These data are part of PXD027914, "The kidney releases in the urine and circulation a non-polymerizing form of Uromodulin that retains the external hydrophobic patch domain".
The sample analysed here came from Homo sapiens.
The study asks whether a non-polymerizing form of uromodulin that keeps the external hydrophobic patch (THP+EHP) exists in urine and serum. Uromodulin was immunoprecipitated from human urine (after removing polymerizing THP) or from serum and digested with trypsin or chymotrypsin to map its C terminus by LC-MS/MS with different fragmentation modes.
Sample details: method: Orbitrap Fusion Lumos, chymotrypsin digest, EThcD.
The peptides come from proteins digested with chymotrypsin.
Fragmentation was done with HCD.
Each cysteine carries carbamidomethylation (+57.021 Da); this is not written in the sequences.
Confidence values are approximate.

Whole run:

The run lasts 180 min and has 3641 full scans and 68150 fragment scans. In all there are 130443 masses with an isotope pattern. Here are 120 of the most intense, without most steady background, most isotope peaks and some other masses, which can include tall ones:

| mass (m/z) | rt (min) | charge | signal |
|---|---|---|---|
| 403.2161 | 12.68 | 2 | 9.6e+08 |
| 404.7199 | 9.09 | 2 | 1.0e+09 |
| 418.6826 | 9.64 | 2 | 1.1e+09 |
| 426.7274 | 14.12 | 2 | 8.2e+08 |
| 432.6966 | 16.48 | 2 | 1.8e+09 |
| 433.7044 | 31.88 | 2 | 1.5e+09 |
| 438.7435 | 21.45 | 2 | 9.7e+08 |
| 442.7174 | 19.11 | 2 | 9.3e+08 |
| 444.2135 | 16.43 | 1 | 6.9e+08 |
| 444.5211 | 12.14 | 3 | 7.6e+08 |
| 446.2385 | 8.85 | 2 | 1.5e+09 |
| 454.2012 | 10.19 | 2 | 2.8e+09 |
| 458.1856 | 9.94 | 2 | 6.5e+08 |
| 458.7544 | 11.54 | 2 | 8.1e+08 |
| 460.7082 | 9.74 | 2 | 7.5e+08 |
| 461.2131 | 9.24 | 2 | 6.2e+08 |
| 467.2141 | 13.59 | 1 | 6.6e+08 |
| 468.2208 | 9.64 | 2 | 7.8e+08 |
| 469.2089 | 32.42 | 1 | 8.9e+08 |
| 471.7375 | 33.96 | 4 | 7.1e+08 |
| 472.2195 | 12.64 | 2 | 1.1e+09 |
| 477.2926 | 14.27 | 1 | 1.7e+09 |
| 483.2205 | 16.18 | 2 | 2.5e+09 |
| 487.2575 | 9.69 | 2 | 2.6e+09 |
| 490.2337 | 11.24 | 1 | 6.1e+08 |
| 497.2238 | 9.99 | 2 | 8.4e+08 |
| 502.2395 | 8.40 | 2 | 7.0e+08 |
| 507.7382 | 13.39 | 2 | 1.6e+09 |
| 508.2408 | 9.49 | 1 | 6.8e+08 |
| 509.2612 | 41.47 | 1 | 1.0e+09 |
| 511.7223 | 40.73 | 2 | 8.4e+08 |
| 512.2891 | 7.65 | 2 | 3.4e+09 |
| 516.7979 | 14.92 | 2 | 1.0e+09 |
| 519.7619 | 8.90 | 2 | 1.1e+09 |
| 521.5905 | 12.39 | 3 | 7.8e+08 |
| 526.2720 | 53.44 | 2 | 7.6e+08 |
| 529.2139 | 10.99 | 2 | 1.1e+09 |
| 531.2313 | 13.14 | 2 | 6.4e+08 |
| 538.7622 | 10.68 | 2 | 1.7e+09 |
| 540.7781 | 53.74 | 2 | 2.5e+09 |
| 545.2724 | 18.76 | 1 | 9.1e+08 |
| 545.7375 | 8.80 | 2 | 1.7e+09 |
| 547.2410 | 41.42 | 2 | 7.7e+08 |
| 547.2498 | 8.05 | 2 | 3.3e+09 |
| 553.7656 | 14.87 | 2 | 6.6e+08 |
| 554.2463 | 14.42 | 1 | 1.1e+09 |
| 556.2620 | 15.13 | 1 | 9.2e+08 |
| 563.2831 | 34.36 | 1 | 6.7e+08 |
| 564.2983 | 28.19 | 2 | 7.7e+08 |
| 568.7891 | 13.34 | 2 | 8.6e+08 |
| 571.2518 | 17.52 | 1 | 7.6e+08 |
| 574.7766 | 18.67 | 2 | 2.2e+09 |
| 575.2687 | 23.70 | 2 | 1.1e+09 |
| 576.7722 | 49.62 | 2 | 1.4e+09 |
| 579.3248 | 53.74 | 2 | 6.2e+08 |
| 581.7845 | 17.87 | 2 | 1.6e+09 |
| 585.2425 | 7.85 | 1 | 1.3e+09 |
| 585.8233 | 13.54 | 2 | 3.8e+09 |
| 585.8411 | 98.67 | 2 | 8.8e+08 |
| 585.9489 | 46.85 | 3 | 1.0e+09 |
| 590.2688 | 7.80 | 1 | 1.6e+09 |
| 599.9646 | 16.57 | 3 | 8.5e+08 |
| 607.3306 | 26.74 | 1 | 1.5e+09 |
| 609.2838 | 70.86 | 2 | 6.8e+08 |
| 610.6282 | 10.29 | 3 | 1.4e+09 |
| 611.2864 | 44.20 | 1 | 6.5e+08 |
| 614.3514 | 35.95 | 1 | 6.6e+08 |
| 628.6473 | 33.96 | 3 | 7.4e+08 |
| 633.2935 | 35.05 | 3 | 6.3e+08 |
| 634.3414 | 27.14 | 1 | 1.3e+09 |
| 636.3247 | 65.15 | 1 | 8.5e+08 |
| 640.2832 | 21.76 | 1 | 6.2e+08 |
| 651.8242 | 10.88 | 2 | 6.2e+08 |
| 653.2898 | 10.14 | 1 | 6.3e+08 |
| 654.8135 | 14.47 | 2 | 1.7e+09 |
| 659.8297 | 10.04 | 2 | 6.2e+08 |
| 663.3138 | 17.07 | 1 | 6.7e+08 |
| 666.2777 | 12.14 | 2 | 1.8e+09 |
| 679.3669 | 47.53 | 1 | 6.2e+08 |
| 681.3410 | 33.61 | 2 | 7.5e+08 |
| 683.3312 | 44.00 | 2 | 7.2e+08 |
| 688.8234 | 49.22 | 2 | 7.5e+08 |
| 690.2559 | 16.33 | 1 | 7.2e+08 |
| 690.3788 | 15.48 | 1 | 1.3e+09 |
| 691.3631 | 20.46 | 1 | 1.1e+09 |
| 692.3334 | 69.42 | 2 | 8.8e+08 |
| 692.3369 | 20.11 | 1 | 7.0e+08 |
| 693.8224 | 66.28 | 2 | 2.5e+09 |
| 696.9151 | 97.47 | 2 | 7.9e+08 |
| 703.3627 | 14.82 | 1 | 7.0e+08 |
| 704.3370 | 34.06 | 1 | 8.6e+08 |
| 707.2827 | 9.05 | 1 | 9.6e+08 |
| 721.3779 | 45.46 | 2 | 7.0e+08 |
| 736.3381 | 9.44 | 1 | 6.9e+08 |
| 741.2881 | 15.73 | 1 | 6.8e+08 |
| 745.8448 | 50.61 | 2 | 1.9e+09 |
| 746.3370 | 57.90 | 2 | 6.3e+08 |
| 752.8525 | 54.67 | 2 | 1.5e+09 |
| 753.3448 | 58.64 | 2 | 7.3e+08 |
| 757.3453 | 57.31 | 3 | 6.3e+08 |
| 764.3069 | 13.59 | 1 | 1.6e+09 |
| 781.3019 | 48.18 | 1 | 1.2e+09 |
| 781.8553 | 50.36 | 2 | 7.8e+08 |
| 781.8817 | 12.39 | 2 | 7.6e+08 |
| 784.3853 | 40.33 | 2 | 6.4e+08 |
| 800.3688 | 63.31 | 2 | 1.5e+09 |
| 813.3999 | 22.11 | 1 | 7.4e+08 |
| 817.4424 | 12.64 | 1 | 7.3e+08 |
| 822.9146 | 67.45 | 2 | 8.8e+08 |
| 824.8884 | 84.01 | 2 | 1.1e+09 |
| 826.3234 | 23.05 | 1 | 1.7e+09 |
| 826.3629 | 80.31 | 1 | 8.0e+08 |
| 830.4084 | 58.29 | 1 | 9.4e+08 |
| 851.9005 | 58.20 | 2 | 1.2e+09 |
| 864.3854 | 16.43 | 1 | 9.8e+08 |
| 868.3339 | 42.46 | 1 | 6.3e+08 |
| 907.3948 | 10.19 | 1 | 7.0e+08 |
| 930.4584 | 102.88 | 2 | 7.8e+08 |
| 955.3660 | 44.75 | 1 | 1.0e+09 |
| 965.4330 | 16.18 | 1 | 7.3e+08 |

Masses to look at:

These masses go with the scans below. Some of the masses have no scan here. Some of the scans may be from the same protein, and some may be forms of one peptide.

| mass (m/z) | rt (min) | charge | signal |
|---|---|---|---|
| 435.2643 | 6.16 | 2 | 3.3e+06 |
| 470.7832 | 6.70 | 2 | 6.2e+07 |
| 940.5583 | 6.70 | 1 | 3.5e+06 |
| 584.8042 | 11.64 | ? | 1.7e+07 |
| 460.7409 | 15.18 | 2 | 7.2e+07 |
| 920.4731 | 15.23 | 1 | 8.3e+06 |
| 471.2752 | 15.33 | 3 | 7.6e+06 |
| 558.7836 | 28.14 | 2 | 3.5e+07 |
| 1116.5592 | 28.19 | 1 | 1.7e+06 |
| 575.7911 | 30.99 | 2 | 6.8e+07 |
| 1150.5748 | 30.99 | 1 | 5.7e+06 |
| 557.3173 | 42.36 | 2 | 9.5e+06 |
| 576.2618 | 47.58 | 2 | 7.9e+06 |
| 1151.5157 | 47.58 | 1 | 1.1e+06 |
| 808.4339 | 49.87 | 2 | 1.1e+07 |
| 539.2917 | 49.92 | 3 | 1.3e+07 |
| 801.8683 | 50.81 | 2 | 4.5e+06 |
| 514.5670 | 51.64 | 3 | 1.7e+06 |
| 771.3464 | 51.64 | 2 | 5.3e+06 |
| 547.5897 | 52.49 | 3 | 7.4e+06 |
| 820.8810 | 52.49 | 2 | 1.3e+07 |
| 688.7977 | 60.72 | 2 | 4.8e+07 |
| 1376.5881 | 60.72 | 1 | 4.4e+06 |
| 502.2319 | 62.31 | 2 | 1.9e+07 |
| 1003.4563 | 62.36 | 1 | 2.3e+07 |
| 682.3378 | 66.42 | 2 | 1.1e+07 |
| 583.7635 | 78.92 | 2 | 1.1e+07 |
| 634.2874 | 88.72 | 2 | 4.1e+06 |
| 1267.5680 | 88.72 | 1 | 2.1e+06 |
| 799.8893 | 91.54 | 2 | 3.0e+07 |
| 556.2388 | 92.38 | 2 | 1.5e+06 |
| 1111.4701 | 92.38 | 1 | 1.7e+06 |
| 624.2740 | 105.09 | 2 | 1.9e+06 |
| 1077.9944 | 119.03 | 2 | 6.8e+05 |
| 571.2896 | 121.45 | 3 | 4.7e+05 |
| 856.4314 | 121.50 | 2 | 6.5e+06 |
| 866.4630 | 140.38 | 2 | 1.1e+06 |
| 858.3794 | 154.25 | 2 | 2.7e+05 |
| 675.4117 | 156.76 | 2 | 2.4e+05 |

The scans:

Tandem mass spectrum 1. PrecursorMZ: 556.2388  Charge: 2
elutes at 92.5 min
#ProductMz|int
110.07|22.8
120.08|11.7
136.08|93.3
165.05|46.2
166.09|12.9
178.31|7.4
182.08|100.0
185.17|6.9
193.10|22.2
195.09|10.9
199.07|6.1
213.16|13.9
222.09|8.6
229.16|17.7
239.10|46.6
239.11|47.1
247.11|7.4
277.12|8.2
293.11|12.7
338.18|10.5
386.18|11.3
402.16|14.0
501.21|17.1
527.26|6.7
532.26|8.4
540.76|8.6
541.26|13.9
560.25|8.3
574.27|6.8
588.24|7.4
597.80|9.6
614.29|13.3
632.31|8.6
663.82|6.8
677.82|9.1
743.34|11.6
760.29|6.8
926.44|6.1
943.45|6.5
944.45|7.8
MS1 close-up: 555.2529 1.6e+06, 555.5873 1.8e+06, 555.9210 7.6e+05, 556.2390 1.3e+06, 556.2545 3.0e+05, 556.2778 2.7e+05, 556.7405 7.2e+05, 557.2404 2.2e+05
Match: DTQGWGDIGY
Confidence: confident
Lower-ranked matches: none
Identified fragments:
182.08  y(1)
239.10  y(2)
402.16  b(4)
588.24  b(5)
760.29  b(7)
199.07  b(2)-H2O
560.25  a(5)
136.08  imm. Y

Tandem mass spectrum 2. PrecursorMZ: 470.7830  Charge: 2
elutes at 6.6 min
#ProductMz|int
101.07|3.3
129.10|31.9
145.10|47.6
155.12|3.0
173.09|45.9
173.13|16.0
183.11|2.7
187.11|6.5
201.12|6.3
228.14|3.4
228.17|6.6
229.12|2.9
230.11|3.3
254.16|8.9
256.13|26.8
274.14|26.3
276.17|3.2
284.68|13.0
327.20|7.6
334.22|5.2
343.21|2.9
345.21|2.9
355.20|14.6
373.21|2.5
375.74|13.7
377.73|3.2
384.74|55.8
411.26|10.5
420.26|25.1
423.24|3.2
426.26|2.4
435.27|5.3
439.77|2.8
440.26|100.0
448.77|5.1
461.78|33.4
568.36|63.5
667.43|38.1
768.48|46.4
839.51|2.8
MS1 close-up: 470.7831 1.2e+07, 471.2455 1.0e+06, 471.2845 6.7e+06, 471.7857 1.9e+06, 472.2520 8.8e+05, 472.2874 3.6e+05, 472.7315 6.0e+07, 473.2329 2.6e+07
Match: TATVKPRPA
Confidence: confident
Lower-ranked matches: none
Identified fragments:
187.11  y(2)
343.21  y(3)
440.26  y(4)
568.36  y(5)
284.68  y(5)++
667.43  y(6)
334.22  y(6)++
768.48  y(7)
384.74  y(7)++
839.51  y(8)
420.26  y(8)++
173.09  b(2)
274.14  b(3)
373.21  b(4)
377.73  b(7)++
426.26  b(8)++
423.24  y(4)-NH3
276.17  y(5)-NH3++
375.74  y(7)-H2O++
411.26  y(8)-H2O++
256.13  b(3)-H2O
355.20  b(4)-H2O
145.10  a(2)
345.21  a(4)
461.78  parent-H2O++
173.13  internal TV-CO
183.11  internal TV-H2O
201.12  internal TV
228.17  internal VK
254.16  internal PR

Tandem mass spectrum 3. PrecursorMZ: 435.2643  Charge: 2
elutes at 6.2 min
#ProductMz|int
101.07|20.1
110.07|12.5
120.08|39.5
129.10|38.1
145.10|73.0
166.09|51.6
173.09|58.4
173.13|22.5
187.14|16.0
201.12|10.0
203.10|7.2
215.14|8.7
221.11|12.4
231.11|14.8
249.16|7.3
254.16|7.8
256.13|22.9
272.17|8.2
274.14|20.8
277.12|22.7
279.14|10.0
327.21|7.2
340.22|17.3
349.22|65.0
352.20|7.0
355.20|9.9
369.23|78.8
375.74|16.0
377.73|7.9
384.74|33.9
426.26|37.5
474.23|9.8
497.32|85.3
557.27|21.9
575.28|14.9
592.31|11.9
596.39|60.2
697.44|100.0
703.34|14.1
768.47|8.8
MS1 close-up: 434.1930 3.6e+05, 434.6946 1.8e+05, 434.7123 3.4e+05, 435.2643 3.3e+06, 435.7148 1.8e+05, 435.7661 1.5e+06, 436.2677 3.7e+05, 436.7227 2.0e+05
Relative to scan 2, this peptide measures about 71.04 Da lighter. Shared peaks include scan 2's b(2), b(3) and b(7)++. Shifted by that mass, divided by the ion's charge: that scan's y(3) to 272.17 (y(2) here), y(4) to 369.23 (y(3) here), y(5) to 497.32 (y(4) here), y(5)++ to 249.16 (y(4)++ here), y(6) to 596.39 (y(5) here).
Match: TATVKPRP
Confidence: confident
Lower-ranked matches: none
Identified fragments:
272.17  y(2)
369.23  y(3)
497.32  y(4)
249.16  y(4)++
596.39  y(5)
697.44  y(6)
349.22  y(6)++
768.47  y(7)
384.74  y(7)++
173.09  b(2)
274.14  b(3)
377.73  b(7)++
254.16  y(2)-H2O
352.20  y(3)-NH3
340.22  y(6)-H2O++
375.74  y(7)-H2O++
256.13  b(3)-H2O
355.20  b(4)-H2O
145.10  a(2)
426.26  parent-H2O++
173.13  internal TV-CO
201.12  internal TV

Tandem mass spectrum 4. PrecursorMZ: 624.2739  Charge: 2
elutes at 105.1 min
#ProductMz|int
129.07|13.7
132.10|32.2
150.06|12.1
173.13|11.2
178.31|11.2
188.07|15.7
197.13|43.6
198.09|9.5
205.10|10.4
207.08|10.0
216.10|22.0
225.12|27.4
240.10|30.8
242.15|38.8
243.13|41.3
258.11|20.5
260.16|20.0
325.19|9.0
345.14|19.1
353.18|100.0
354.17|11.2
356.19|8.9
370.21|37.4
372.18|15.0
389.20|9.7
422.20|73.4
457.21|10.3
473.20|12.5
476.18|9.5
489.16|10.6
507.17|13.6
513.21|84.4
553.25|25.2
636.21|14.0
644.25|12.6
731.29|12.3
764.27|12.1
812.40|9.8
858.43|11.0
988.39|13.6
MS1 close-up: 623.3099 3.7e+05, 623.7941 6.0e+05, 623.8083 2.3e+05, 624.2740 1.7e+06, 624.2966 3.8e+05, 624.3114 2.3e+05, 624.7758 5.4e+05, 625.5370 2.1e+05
Match: (-17.03)-QLQCMSQEQL
Confidence: confident
Lower-ranked matches: none
Identified fragments:
132.10  y(1)
260.16  y(2)
389.20  y(3)
225.12  b(2)
353.18  b(3)
513.21  b(4)
644.25  b(5)
731.29  b(6)
988.39  b(8)
242.15  y(2)-H2O
243.13  y(2)-NH3
372.18  y(3)-NH3
197.13  a(2)
325.19  a(3)
198.09  internal SQ-H2O
216.10  internal SQ
240.10  internal QE-H2O
258.11  internal QE
345.14  internal SQE
473.20  internal SQEQ
476.18  internal MSQE
507.17  internal QCMS

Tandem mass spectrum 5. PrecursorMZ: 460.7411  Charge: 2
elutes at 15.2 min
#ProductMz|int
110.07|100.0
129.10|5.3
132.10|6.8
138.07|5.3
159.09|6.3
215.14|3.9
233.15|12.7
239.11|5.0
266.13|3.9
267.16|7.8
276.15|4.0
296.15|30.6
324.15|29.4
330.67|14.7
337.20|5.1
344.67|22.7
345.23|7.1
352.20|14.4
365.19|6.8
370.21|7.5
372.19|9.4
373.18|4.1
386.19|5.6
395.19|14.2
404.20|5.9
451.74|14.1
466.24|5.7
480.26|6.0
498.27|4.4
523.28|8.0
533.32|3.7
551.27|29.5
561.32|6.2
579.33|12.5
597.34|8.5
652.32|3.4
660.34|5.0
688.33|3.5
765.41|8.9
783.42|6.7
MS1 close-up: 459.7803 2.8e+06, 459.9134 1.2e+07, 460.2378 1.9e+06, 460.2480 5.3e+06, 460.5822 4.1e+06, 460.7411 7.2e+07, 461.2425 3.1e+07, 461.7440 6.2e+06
Match: HWVGAHTL
Confidence: confident
Lower-ranked matches: none
Identified fragments:
132.10  y(1)
233.15  y(2)
370.21  y(3)
498.27  y(5)
597.34  y(6)
783.42  y(7)
324.15  b(2)
551.27  b(5)
688.33  b(6)
344.67  b(6)++
395.19  b(7)++
215.14  y(2)-H2O
352.20  y(3)-H2O
480.26  y(5)-H2O
579.33  y(6)-H2O
765.41  y(7)-H2O
386.19  b(7)-H2O++
296.15  a(2)
523.28  a(5)
660.34  a(6)
451.74  parent-H2O++
239.11  internal HT
266.13  internal GAH
365.19  internal VGAH
110.07  imm. H
159.09  imm. W

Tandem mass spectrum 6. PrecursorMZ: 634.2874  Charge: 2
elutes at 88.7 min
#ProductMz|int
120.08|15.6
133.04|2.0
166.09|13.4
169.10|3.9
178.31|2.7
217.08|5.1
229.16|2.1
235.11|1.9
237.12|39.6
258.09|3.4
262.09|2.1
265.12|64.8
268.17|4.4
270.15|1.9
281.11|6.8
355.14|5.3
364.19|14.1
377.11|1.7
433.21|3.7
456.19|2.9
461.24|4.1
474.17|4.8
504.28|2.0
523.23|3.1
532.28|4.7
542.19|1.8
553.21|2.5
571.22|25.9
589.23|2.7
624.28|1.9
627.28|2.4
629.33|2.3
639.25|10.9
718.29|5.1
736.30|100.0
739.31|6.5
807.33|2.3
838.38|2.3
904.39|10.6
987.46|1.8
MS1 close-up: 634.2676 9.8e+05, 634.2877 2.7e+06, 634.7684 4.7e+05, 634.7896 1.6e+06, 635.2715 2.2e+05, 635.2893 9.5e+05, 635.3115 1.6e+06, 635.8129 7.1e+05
Match: TYVPAPPCTDF
Confidence: confident
Lower-ranked matches: none
Identified fragments:
166.09  y(1)
281.11  y(2)
542.19  y(4)
639.25  y(5)
736.30  y(6)
807.33  y(7)
904.39  y(8)
265.12  b(2)
364.19  b(3)
461.24  b(4)
532.28  b(5)
629.33  b(6)
987.46  b(9)
718.29  y(6)-H2O
237.12  a(2)
504.28  a(5)
169.10  internal PA
217.08  internal TD
258.09  internal PC
262.09  internal CT
268.17  internal VPA
355.14  internal PPC
377.11  internal CTD
456.19  internal PPCT
474.17  internal PCTD
523.23  internal PAPPC
571.22  internal PPCTD
624.28  internal PAPPCT
120.08  imm. F
133.04  imm. C(cam)

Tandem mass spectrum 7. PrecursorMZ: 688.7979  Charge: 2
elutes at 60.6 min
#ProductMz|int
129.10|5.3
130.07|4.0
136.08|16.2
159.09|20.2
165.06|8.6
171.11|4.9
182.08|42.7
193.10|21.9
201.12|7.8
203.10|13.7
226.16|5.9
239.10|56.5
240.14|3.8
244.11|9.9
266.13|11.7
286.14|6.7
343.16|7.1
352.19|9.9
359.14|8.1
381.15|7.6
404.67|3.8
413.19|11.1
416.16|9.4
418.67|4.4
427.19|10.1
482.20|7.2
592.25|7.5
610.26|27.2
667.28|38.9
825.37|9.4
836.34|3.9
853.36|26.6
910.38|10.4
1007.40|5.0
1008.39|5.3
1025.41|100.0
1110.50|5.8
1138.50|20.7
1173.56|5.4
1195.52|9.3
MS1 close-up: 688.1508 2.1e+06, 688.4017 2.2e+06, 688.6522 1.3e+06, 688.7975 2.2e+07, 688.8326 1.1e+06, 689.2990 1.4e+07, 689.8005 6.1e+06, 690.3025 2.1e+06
Against scan 1, the neutral mass is about 265.12 Da heavier. Recurring here: that scan's y(1) and y(2). Shifted by that mass: scan 1's b(4) to 667.28 (b(6) here), b(5) to 853.36 (b(7) here), b(7) to 1025.41 (b(9) here).
Match: HQDTQGWGDIGY
Confidence: confident
Lower-ranked matches: none
Identified fragments:
182.08  y(1)
239.10  y(2)
352.19  y(3)
266.13  b(2)
381.15  b(3)
482.20  b(4)
610.26  b(5)
667.28  b(6)
853.36  b(7)
427.19  b(7)++
910.38  b(8)
1025.41  b(9)
1138.50  b(10)
1195.52  b(11)
592.25  b(5)-H2O
836.34  b(7)-NH3
418.67  b(7)-NH3++
1007.40  b(9)-H2O
1008.39  b(9)-NH3
825.37  a(7)
1110.50  a(10)
171.11  internal IG
244.11  internal GW
286.14  internal GDI
343.16  internal GDIG
359.14  internal WGD
416.16  internal GWGD
136.08  imm. Y
159.09  imm. W

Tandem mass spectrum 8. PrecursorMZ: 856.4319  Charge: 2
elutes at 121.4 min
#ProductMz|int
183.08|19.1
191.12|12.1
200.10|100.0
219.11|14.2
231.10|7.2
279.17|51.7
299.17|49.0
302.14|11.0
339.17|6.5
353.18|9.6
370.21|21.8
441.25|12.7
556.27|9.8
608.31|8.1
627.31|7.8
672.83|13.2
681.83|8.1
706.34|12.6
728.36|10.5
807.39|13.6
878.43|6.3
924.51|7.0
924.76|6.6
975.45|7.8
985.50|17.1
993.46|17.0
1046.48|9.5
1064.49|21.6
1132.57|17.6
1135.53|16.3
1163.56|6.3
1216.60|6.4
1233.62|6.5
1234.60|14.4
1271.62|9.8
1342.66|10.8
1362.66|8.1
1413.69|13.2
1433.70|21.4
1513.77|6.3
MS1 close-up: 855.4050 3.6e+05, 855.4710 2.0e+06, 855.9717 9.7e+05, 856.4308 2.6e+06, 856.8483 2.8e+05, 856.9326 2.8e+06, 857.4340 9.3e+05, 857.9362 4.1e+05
Match: AQVAAN(+0.98)ATKEFTEAFL
Confidence: confident
Lower-ranked matches: none
Identified fragments:
279.17  y(2)
1271.62  y(11)
1342.66  y(12)
1413.69  y(13)
200.10  b(2)
299.17  b(3)
370.21  b(4)
441.25  b(5)
556.27  b(6)
627.31  b(7)
728.36  b(8)
985.50  b(10)
1132.57  b(11)
1233.62  b(12)
1362.66  b(13)
681.83  b(13)++
1433.70  b(14)
183.08  b(2)-NH3
353.18  b(4)-NH3
1216.60  b(12)-NH3
608.31  b(12)-H2O++
672.83  b(13)-H2O++
191.12  internal AF-CO
219.11  internal AF
231.10  internal TE
302.14  internal TEA

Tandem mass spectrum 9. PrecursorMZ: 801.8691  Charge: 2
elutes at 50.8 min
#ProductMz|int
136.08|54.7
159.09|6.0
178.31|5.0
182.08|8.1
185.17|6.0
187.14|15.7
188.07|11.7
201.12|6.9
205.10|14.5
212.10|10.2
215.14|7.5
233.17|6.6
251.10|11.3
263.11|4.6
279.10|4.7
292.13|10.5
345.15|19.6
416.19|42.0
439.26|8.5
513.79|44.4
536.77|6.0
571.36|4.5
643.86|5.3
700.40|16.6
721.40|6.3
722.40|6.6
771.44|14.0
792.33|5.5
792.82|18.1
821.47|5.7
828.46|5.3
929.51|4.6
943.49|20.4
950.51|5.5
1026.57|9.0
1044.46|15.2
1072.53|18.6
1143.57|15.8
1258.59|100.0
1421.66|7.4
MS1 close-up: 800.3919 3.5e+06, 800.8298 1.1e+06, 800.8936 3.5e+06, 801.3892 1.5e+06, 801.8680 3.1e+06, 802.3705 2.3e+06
Match: TISRIEAGDEADYY
Confidence: confident
Lower-ranked matches: none
Identified fragments:
182.08  y(1)
345.15  y(2)
215.14  b(2)
571.36  b(5)
700.40  b(6)
771.44  b(7)
828.46  b(8)
943.49  b(9)
1072.53  b(10)
536.77  b(10)++
1143.57  b(11)
1258.59  b(12)
1421.66  b(13)
187.14  a(2)
201.12  internal IS
251.10  internal DY-CO
279.10  internal DY
136.08  imm. Y

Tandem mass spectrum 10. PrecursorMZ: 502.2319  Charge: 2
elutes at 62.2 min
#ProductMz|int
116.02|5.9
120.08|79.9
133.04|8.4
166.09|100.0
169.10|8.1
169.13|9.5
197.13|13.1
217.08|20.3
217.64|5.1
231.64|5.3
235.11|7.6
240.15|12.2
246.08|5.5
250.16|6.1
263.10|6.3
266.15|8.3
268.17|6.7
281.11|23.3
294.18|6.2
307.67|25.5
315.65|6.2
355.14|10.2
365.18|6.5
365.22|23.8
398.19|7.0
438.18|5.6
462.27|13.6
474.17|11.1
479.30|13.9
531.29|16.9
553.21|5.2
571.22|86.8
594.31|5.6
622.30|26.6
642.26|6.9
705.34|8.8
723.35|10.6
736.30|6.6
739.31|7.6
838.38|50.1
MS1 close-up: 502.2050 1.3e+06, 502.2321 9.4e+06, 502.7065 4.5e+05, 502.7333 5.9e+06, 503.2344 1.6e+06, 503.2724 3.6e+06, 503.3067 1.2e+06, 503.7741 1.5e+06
Relative to scan 6, the neutral mass is about 264.11 Da lighter. Shared peaks include that scan's y(1), y(2) and y(6). Shifted by that mass: that scan's b(4) to 197.13 (b(2) here), b(5) to 268.17 (b(3) here), b(6) to 365.22 (b(4) here), b(9) to 723.35 (b(7) here).
Match: VPAPPCTDF
Confidence: fairly confident
Lower-ranked matches: none
Identified fragments:
166.09  y(1)
281.11  y(2)
736.30  y(6)
197.13  b(2)
268.17  b(3)
365.22  b(4)
462.27  b(5)
622.30  b(6)
723.35  b(7)
838.38  b(8)
263.10  y(2)-H2O
250.16  b(3)-H2O
705.34  b(7)-H2O
169.13  a(2)
594.31  a(6)
169.10  internal PA
217.08  internal TD
266.15  internal PAP
355.14  internal PPC
474.17  internal PCTD
571.22  internal PPCTD
120.08  imm. F
133.04  imm. C(cam)

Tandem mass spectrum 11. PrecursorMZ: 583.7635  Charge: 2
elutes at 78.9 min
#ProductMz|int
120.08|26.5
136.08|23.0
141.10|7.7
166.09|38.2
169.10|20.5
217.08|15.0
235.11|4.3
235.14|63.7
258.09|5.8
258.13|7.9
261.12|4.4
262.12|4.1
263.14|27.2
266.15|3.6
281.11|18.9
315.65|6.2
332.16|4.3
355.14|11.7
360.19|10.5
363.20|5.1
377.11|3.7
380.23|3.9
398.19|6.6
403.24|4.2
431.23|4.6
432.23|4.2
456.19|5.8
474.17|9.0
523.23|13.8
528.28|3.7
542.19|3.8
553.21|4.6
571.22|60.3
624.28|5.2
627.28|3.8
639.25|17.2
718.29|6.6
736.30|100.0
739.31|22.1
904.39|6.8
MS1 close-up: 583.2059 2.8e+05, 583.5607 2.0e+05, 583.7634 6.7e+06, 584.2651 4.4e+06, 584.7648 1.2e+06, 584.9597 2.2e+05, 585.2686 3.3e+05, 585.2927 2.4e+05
Relative to scan 6, the neutral mass is about 101.05 Da lighter. The peaks in common include that scan's y(1), y(2), y(4), y(5), y(6) and y(8). Moved by the same mass: scan 6's b(3) to 263.14 (b(2) here), b(4) to 360.19 (b(3) here), b(5) to 431.23 (b(4) here), b(6) to 528.28 (b(5) here).
Match: YVPAPPCTDF
Confidence: confident
Lower-ranked matches: none
Identified fragments:
166.09  y(1)
281.11  y(2)
542.19  y(4)
639.25  y(5)
736.30  y(6)
904.39  y(8)
263.14  b(2)
360.19  b(3)
431.23  b(4)
528.28  b(5)
718.29  y(6)-H2O
235.14  a(2)
403.24  a(4)
141.10  internal PA-CO
169.10  internal PA
217.08  internal TD
258.09  internal PC
266.15  internal PAP
355.14  internal PPC
363.20  internal PAPP
377.11  internal CTD
456.19  internal PPCT
474.17  internal PCTD
523.23  internal PAPPC
571.22  internal PPCTD
624.28  internal PAPPCT
120.08  imm. F
136.08  imm. Y

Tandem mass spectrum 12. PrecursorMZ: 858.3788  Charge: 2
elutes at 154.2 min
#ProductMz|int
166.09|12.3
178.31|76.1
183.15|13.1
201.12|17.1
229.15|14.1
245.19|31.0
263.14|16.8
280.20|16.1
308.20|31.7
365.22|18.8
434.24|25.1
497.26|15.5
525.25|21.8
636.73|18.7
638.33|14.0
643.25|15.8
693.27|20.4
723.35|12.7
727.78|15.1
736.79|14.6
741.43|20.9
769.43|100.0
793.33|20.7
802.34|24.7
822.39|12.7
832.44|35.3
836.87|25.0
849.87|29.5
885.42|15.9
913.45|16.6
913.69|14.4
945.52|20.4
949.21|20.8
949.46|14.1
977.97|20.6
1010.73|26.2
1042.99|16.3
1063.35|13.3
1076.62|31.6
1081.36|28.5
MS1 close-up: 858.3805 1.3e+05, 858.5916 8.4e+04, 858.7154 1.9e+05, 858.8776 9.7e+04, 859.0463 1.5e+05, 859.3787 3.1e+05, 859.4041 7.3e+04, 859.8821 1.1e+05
Match: unassigned

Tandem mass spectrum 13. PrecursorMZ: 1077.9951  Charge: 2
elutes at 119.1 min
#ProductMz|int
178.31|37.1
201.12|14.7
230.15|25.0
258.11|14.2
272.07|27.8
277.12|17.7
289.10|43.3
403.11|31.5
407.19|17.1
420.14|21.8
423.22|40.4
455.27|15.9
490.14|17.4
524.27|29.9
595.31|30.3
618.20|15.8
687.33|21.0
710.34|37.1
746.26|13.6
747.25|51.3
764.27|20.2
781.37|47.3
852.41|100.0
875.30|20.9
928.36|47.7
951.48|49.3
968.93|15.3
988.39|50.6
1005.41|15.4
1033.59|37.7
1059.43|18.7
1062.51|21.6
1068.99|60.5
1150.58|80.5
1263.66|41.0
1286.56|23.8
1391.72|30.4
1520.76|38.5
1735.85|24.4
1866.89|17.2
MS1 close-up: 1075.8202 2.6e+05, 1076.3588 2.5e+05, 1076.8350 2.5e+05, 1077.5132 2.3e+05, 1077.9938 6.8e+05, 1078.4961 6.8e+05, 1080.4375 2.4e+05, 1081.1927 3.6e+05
Match: QCMSQEQLAQVAAN(+0.98)ATKEF
Confidence: confident
Lower-ranked matches: none
Identified fragments:
423.22  y(3)
524.27  y(4)
595.31  y(5)
710.34  y(6)
781.37  y(7)
852.41  y(8)
951.48  y(9)
1150.58  y(11)
1263.66  y(12)
1391.72  y(13)
1520.76  y(14)
1735.85  y(16)
1866.89  y(17)
289.10  b(2)
420.14  b(3)
764.27  b(6)
1005.41  b(8)
277.12  y(2)-H2O
1062.51  y(10)-NH3
272.07  b(2)-NH3
403.11  b(3)-NH3
490.14  b(4)-NH3
618.20  b(5)-NH3
746.26  b(6)-H2O
747.25  b(6)-NH3
875.30  b(7)-NH3
988.39  b(8)-NH3
1059.43  b(9)-NH3
1286.56  b(11)-NH3
1068.99  parent-H2O++
230.15  internal TK
258.11  internal QE

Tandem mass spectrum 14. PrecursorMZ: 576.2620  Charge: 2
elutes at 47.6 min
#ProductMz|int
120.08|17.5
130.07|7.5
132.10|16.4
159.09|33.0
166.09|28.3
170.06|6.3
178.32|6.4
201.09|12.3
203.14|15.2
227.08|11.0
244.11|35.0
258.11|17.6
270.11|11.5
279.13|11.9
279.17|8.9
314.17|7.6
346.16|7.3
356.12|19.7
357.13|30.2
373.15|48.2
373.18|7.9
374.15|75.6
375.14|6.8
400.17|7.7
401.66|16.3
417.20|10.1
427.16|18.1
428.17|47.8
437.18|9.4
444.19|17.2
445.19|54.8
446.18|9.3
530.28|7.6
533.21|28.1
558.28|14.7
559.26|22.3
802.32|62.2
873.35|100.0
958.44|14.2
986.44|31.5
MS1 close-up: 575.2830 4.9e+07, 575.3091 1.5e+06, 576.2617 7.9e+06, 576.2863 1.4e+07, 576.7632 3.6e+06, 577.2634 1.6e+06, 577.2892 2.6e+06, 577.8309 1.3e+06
Match: RTDCPGDALF
Confidence: confident
Lower-ranked matches: none
Identified fragments:
166.09  y(1)
279.17  y(2)
373.18  b(3)
533.21  b(4)
802.32  b(7)
401.66  b(7)++
873.35  b(8)
437.18  b(8)++
986.44  b(9)
958.44  a(9)
270.11  internal PGD
120.08  imm. F

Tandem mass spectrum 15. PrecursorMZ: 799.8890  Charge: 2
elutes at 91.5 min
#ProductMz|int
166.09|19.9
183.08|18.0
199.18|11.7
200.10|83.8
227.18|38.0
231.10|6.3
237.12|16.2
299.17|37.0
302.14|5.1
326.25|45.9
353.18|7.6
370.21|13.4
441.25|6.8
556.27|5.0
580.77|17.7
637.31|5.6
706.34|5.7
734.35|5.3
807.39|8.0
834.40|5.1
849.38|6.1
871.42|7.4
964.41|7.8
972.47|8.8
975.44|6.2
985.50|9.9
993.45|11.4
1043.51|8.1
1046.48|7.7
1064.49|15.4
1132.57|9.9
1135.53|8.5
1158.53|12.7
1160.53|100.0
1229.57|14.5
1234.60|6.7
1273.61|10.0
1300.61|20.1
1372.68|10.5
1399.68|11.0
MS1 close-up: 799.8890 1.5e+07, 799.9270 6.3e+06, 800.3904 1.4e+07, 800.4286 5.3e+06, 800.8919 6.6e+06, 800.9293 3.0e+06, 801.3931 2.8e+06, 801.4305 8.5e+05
Relative to scan 8, this peptide measures about 113.09 Da lighter. Recurring here: scan 8's b(2), b(3), b(4), b(5), b(6), b(10) and b(11). Moved by the same mass: that scan's y(2) to 166.09 (y(1) here), y(11) to 1158.53 (y(10) here), y(12) to 1229.57 (y(11) here), y(13) to 1300.61 (y(12) here).
Match: AQVAAN(+0.98)ATKEFTEAF
Confidence: confident
Lower-ranked matches: none
Identified fragments:
166.09  y(1)
237.12  y(2)
871.42  y(7)
972.47  y(8)
1043.51  y(9)
1158.53  y(10)
1229.57  y(11)
1300.61  y(12)
1399.68  y(13)
200.10  b(2)
299.17  b(3)
370.21  b(4)
441.25  b(5)
556.27  b(6)
985.50  b(10)
1132.57  b(11)
183.08  b(2)-NH3
353.18  b(4)-NH3
231.10  internal TE
302.14  internal TEA

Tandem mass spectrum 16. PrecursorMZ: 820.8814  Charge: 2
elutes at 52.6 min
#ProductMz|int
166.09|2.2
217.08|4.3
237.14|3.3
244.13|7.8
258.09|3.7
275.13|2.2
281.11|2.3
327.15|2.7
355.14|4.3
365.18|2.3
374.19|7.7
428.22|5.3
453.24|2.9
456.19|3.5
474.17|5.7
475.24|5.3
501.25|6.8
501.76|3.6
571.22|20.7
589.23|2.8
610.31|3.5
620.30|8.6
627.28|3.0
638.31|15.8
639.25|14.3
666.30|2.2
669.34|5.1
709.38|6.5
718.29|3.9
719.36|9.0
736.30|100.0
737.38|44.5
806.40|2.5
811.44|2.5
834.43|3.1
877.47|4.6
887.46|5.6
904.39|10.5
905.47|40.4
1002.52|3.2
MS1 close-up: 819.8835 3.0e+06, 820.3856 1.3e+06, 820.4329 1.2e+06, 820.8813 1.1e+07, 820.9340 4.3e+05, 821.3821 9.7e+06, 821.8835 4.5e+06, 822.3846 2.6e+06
Relative to scan 6, the neutral mass is about 373.19 Da heavier. Shared peaks include scan 6's y(1), y(2), y(5), y(6) and y(8). Moved by the same mass: scan 6's b(2) to 638.31 (b(5) here), b(3) to 737.38 (b(6) here), b(4) to 834.43 (b(7) here), b(5) to 905.47 (b(8) here), b(6) to 1002.52 (b(9) here).
Match: VHHTYVPAPPCTDF
Confidence: confident
Lower-ranked matches: none
Identified fragments:
166.09  y(1)
281.11  y(2)
639.25  y(5)
736.30  y(6)
904.39  y(8)
237.14  b(2)
374.19  b(3)
475.24  b(4)
638.31  b(5)
737.38  b(6)
834.43  b(7)
905.47  b(8)
453.24  b(8)++
1002.52  b(9)
501.76  b(9)++
718.29  y(6)-H2O
620.30  b(5)-H2O
719.36  b(6)-H2O
887.46  b(8)-H2O
610.31  a(5)
709.38  a(6)
877.47  a(8)
217.08  internal TD
258.09  internal PC
275.13  internal HH
355.14  internal PPC
456.19  internal PPCT
474.17  internal PCTD
501.25  internal HTYV
571.22  internal PPCTD

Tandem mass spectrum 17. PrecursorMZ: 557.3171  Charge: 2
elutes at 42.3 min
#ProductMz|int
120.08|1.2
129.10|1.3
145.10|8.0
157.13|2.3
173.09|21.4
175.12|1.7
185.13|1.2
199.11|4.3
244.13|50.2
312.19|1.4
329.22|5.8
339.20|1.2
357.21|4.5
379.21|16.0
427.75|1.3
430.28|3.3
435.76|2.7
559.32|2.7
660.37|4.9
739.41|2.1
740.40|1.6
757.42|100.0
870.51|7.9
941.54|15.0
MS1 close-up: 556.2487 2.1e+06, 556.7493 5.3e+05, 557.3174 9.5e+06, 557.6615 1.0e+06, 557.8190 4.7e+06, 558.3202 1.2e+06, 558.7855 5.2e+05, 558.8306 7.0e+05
Match: TAALPTEAALR
Confidence: confident
Lower-ranked matches: none
Identified fragments:
175.12  y(1)
430.28  y(4)
559.32  y(5)
660.37  y(6)
757.42  y(7)
379.21  y(7)++
870.51  y(8)
435.76  y(8)++
941.54  y(9)
173.09  b(2)
244.13  b(3)
357.21  b(4)
739.41  y(7)-H2O
740.40  y(7)-NH3
339.20  b(4)-H2O
145.10  a(2)
329.22  a(4)
157.13  internal AL-CO
185.13  internal AL
199.11  internal PT
312.19  internal LPT

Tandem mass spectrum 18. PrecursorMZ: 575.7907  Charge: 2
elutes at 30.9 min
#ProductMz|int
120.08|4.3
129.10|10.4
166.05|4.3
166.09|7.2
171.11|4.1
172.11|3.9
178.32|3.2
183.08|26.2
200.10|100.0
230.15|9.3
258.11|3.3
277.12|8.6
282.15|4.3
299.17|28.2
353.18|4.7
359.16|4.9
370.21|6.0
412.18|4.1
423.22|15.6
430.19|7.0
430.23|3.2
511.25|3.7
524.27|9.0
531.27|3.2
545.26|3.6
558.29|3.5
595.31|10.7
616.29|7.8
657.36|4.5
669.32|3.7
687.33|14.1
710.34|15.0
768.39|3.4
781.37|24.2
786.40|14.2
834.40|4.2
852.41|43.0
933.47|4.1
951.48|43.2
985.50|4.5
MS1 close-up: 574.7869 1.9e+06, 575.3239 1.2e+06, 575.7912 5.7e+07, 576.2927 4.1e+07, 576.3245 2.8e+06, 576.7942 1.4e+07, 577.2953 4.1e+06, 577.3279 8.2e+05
Against scan 15, this peptide measures about 448.20 Da lighter. Shared peaks include that scan's b(2), b(3), b(4), b(10) and y(1). Shifted by that mass: that scan's y(7) to 423.22 (y(3) here), y(8) to 524.27 (y(4) here), y(9) to 595.31 (y(5) here), y(10) to 710.34 (y(6) here), y(11) to 781.37 (y(7) here).
Match: AQVAAN(+0.98)ATKEF
Confidence: confident
Lower-ranked matches: none
Identified fragments:
166.09  y(1)
423.22  y(3)
524.27  y(4)
595.31  y(5)
710.34  y(6)
781.37  y(7)
852.41  y(8)
951.48  y(9)
200.10  b(2)
299.17  b(3)
370.21  b(4)
985.50  b(10)
277.12  y(2)-H2O
834.40  y(8)-H2O
933.47  y(9)-H2O
531.27  y(10)-H2O++
183.08  b(2)-NH3
282.15  b(3)-NH3
353.18  b(4)-NH3
172.11  a(2)
171.11  internal VA
230.15  internal TK
258.11  internal AAN(+0.98)
359.16  internal AN(+0.98)AT
430.23  internal ATKE
120.08  imm. F

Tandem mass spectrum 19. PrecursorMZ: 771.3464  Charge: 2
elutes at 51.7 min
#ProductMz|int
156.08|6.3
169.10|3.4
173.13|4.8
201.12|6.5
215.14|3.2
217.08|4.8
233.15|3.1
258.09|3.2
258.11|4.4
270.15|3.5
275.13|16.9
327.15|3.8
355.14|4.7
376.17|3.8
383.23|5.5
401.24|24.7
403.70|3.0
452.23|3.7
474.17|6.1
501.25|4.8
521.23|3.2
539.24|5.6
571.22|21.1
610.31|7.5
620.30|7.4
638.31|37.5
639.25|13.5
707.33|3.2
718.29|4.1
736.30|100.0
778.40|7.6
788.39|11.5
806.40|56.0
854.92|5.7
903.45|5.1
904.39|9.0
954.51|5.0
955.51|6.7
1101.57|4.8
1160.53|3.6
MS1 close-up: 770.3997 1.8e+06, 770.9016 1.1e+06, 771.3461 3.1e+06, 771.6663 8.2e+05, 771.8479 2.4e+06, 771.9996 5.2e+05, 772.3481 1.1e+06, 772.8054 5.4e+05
Against scan 16, the neutral mass is about 99.07 Da lighter. Shared peaks include that scan's y(5), y(6) and y(8). Moved by the same mass: scan 16's b(3) to 275.13 (b(2) here), b(4) to 376.17 (b(3) here), b(5) to 539.24 (b(4) here), b(6) to 638.31 (b(5) here), b(8) to 806.40 (b(7) here).
Match: HHTYVPAPPCTDF
Confidence: confident
Lower-ranked matches: none
Identified fragments:
639.25  y(5)
736.30  y(6)
904.39  y(8)
275.13  b(2)
376.17  b(3)
539.24  b(4)
638.31  b(5)
806.40  b(7)
403.70  b(7)++
903.45  b(8)
452.23  b(8)++
1160.53  b(10)
718.29  y(6)-H2O
521.23  b(4)-H2O
620.30  b(5)-H2O
788.39  b(7)-H2O
610.31  a(5)
778.40  a(7)
169.10  internal PA
217.08  internal TD
258.09  internal PC
355.14  internal PPC
474.17  internal PCTD
501.25  internal HTYV
571.22  internal PPCTD

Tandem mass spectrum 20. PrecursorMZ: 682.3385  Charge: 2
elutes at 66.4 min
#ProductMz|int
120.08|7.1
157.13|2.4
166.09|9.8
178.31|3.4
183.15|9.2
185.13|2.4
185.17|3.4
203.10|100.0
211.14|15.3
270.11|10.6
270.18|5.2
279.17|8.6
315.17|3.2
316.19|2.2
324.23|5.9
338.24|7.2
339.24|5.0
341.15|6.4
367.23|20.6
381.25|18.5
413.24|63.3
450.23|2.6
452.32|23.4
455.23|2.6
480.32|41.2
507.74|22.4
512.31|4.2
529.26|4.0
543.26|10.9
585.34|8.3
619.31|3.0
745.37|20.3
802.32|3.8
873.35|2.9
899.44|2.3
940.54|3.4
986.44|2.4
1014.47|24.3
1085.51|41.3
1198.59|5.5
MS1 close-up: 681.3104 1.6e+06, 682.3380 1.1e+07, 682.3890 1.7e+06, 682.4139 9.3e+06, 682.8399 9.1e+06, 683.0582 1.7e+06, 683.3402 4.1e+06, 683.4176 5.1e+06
Against scan 14, this peptide measures about 212.15 Da heavier. Shared peaks include scan 14's y(1) and y(2). Shifted by that mass, divided by the ion's charge: scan 14's b(3) to 585.34 (b(5) here), b(4) to 745.37 (b(6) here), b(7) to 1014.47 (b(9) here), b(7)++ to 507.74 (b(9)++ here), b(8) to 1085.51 (b(10) here).
Match: LVRTDCPGDALF
Confidence: confident
Lower-ranked matches: none
Identified fragments:
166.09  y(1)
279.17  y(2)
619.31  y(6)
585.34  b(5)
745.37  b(6)
899.44  b(8)
450.23  b(8)++
1014.47  b(9)
507.74  b(9)++
1085.51  b(10)
543.26  b(10)++
1198.59  b(11)
185.17  a(2)
270.11  internal PGD
341.15  internal PGDA
120.08  imm. F

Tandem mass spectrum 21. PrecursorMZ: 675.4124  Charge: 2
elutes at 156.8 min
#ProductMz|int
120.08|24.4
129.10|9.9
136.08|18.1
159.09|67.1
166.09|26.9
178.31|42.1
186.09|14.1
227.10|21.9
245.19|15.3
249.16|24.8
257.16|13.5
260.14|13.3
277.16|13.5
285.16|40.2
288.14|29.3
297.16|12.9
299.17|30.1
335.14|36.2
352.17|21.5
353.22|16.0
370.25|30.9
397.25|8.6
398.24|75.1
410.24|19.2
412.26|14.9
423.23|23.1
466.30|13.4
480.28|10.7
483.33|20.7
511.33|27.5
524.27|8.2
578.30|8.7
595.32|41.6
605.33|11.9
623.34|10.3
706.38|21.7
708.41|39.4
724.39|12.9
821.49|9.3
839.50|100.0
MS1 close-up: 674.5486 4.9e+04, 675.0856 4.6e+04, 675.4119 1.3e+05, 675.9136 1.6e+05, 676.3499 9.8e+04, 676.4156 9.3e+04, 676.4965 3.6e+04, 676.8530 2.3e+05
Match: GGAVLIPGAALGQIL
Confidence: fairly confident
Lower-ranked matches: none
Identified fragments:
245.19  y(2)
839.50  y(9)
186.09  b(3)
285.16  b(4)
398.24  b(5)
511.33  b(6)
412.26  y(4)-H2O
257.16  a(4)
370.25  a(5)
483.33  a(6)
297.16  internal PGAA
299.17  internal LGQ
410.24  internal PGAAL

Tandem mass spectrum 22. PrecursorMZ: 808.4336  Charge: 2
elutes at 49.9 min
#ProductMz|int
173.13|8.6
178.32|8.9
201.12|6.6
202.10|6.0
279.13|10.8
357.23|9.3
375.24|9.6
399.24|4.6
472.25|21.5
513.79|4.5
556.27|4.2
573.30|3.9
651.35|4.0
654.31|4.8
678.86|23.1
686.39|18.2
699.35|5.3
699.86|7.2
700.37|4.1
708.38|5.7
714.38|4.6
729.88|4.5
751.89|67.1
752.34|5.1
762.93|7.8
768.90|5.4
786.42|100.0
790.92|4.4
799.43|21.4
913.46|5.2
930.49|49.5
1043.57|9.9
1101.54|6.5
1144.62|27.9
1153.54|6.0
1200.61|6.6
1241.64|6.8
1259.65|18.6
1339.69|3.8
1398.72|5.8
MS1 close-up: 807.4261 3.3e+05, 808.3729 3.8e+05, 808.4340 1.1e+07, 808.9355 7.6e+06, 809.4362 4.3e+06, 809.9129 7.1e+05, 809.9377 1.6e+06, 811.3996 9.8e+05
Match: TVRDTLPSCAVRAGL
Confidence: confident
Lower-ranked matches: none
Identified fragments:
930.49  y(9)
1043.57  y(10)
1144.62  y(11)
1259.65  y(12)
708.38  y(13)++
201.12  b(2)
357.23  b(3)
472.25  b(4)
573.30  b(5)
686.39  b(6)
1101.54  b(10)
1200.61  b(11)
678.86  b(12)++
714.38  b(13)++
399.24  y(4)-NH3
913.46  y(9)-NH3
1241.64  y(12)-H2O
1398.72  y(13)-NH3
699.86  y(13)-NH3++
556.27  b(5)-NH3
1339.69  b(12)-NH3
173.13  a(2)
799.43  parent-H2O++

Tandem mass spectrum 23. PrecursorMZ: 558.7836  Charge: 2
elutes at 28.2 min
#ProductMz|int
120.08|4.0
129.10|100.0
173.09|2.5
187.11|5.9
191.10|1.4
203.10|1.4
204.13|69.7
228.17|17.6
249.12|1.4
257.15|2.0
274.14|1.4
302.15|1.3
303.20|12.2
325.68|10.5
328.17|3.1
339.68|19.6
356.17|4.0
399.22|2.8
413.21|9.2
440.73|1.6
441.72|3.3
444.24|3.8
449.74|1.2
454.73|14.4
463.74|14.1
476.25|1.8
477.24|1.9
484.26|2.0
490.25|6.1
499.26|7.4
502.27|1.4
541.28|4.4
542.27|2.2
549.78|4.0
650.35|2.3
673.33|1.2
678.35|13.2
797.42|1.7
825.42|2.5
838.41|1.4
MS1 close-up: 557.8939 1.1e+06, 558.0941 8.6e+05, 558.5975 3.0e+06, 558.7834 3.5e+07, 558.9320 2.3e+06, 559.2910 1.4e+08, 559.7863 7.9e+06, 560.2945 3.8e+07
Match: RTWPHFTAT
Confidence: confident
Lower-ranked matches: none
Identified fragments:
191.10  y(2)
673.33  y(6)
444.24  b(3)
541.28  b(4)
678.35  b(5)
339.68  b(5)++
825.42  b(6)
413.21  b(6)++
463.74  b(7)++
499.26  b(8)++
173.09  y(2)-H2O
274.14  y(3)-H2O
454.73  b(7)-H2O++
490.25  b(8)-H2O++
650.35  a(5)
797.42  a(6)
549.78  parent-H2O++
120.08  imm. F

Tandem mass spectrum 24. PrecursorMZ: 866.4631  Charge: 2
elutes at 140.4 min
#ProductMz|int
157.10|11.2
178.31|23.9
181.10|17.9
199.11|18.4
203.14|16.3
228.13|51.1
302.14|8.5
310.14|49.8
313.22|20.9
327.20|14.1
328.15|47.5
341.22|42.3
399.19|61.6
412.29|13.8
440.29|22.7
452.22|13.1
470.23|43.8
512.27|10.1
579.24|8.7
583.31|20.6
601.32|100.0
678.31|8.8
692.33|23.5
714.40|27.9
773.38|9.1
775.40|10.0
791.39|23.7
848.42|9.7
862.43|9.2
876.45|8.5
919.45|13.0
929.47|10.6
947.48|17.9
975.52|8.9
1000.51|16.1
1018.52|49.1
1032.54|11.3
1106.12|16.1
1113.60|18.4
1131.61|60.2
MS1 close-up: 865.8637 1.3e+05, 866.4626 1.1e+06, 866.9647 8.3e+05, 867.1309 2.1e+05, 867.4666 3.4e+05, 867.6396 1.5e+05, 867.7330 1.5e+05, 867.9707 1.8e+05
Match: GVAIVGN(+0.98)YTAALPTEAAL
Confidence: fairly confident
Lower-ranked matches: none
Identified fragments:
203.14  y(2)
601.32  y(6)
714.40  y(7)
157.10  b(2)
228.13  b(3)
341.22  b(4)
440.29  b(5)
775.40  b(8)
876.45  b(9)
947.48  b(10)
1018.52  b(11)
1131.61  b(12)
583.31  y(6)-H2O
929.47  b(10)-H2O
1000.51  b(11)-H2O
1113.60  b(12)-H2O
313.22  a(4)
412.29  a(5)
181.10  internal PT-H2O
199.11  internal PT
302.14  internal TEA
310.14  internal PTE-H2O
328.15  internal PTE
399.19  internal PTEA
470.23  internal PTEAA

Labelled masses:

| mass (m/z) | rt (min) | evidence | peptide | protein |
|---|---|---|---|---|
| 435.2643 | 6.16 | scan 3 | TATVKPRP | PGLYRP2 |
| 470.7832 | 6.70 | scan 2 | TATVKPRPA | PGLYRP2 |
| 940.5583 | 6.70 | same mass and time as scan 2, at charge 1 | TATVKPRPA | PGLYRP2 |
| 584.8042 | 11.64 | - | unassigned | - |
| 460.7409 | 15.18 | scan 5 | HWVGAHTL | PGLYRP2 |
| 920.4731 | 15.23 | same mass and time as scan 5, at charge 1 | HWVGAHTL | PGLYRP2 |
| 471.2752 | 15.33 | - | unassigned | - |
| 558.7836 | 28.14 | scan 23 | RTWPHFTAT | PGLYRP2 |
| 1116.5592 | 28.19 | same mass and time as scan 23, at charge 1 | RTWPHFTAT | PGLYRP2 |
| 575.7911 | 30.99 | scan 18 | AQVAAN(+0.98)ATKEF | PGLYRP2 |
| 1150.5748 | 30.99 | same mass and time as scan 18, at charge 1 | AQVAAN(+0.98)ATKEF | PGLYRP2 |
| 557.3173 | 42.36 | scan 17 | TAALPTEAALR | PGLYRP2 |
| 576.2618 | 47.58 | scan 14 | RTDCPGDALF | PGLYRP2 |
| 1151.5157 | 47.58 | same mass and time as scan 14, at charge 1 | RTDCPGDALF | PGLYRP2 |
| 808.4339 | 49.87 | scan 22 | TVRDTLPSCAVRAGL | PGLYRP2 |
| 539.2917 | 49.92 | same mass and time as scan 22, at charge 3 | TVRDTLPSCAVRAGL | PGLYRP2 |
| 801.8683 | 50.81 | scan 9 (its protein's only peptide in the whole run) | TISRIEAGDEADYY | IGLV3-12 (rests on one peptide) |
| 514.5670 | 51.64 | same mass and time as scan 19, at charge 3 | HHTYVPAPPCTDF | PGLYRP2 |
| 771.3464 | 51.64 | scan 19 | HHTYVPAPPCTDF | PGLYRP2 |
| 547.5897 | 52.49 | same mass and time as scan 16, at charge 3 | VHHTYVPAPPCTDF | PGLYRP2 |
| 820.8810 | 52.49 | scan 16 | VHHTYVPAPPCTDF | PGLYRP2 |
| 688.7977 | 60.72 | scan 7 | HQDTQGWGDIGY | PGLYRP2 |
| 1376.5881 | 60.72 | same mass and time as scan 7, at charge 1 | HQDTQGWGDIGY | PGLYRP2 |
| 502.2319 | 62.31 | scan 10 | VPAPPCTDF | PGLYRP2 |
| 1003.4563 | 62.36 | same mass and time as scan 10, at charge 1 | VPAPPCTDF | PGLYRP2 |
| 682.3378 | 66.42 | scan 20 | LVRTDCPGDALF | PGLYRP2 |
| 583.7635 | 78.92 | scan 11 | YVPAPPCTDF | PGLYRP2 |
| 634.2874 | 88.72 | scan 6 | TYVPAPPCTDF | PGLYRP2 |
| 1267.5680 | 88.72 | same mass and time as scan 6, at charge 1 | TYVPAPPCTDF | PGLYRP2 |
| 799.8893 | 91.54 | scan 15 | AQVAAN(+0.98)ATKEFTEAF | PGLYRP2 |
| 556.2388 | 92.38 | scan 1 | DTQGWGDIGY | PGLYRP2 |
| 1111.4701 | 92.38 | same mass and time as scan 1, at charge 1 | DTQGWGDIGY | PGLYRP2 |
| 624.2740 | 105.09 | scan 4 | (-17.03)-QLQCMSQEQL | PGLYRP2 |
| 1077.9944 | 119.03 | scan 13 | QCMSQEQLAQVAAN(+0.98)ATKEF | PGLYRP2 |
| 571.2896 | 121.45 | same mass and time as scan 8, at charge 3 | AQVAAN(+0.98)ATKEFTEAFL | PGLYRP2 |
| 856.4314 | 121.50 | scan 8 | AQVAAN(+0.98)ATKEFTEAFL | PGLYRP2 |
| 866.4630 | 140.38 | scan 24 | GVAIVGN(+0.98)YTAALPTEAAL | PGLYRP2 |
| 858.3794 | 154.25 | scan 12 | unassigned | - |
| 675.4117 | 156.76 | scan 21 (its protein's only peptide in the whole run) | GGAVLIPGAALGQIL | SLCO4C1 (rests on one peptide) |

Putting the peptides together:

- Scans 1, 2, 3, 4, 5, 6, 7, 8, 10, 11, 13, 14, 15, 16, 17, 18, 19, 20, 22, 23 and 24: 21 peptides of N-acetylmuramoyl-L-alanine amidase (PGLYRP2, Q96PD5). These scans cover residues 352-377, 409-422, 436-447, 464-471, 479-512, 525-536 and 540-554 of its 576 residues.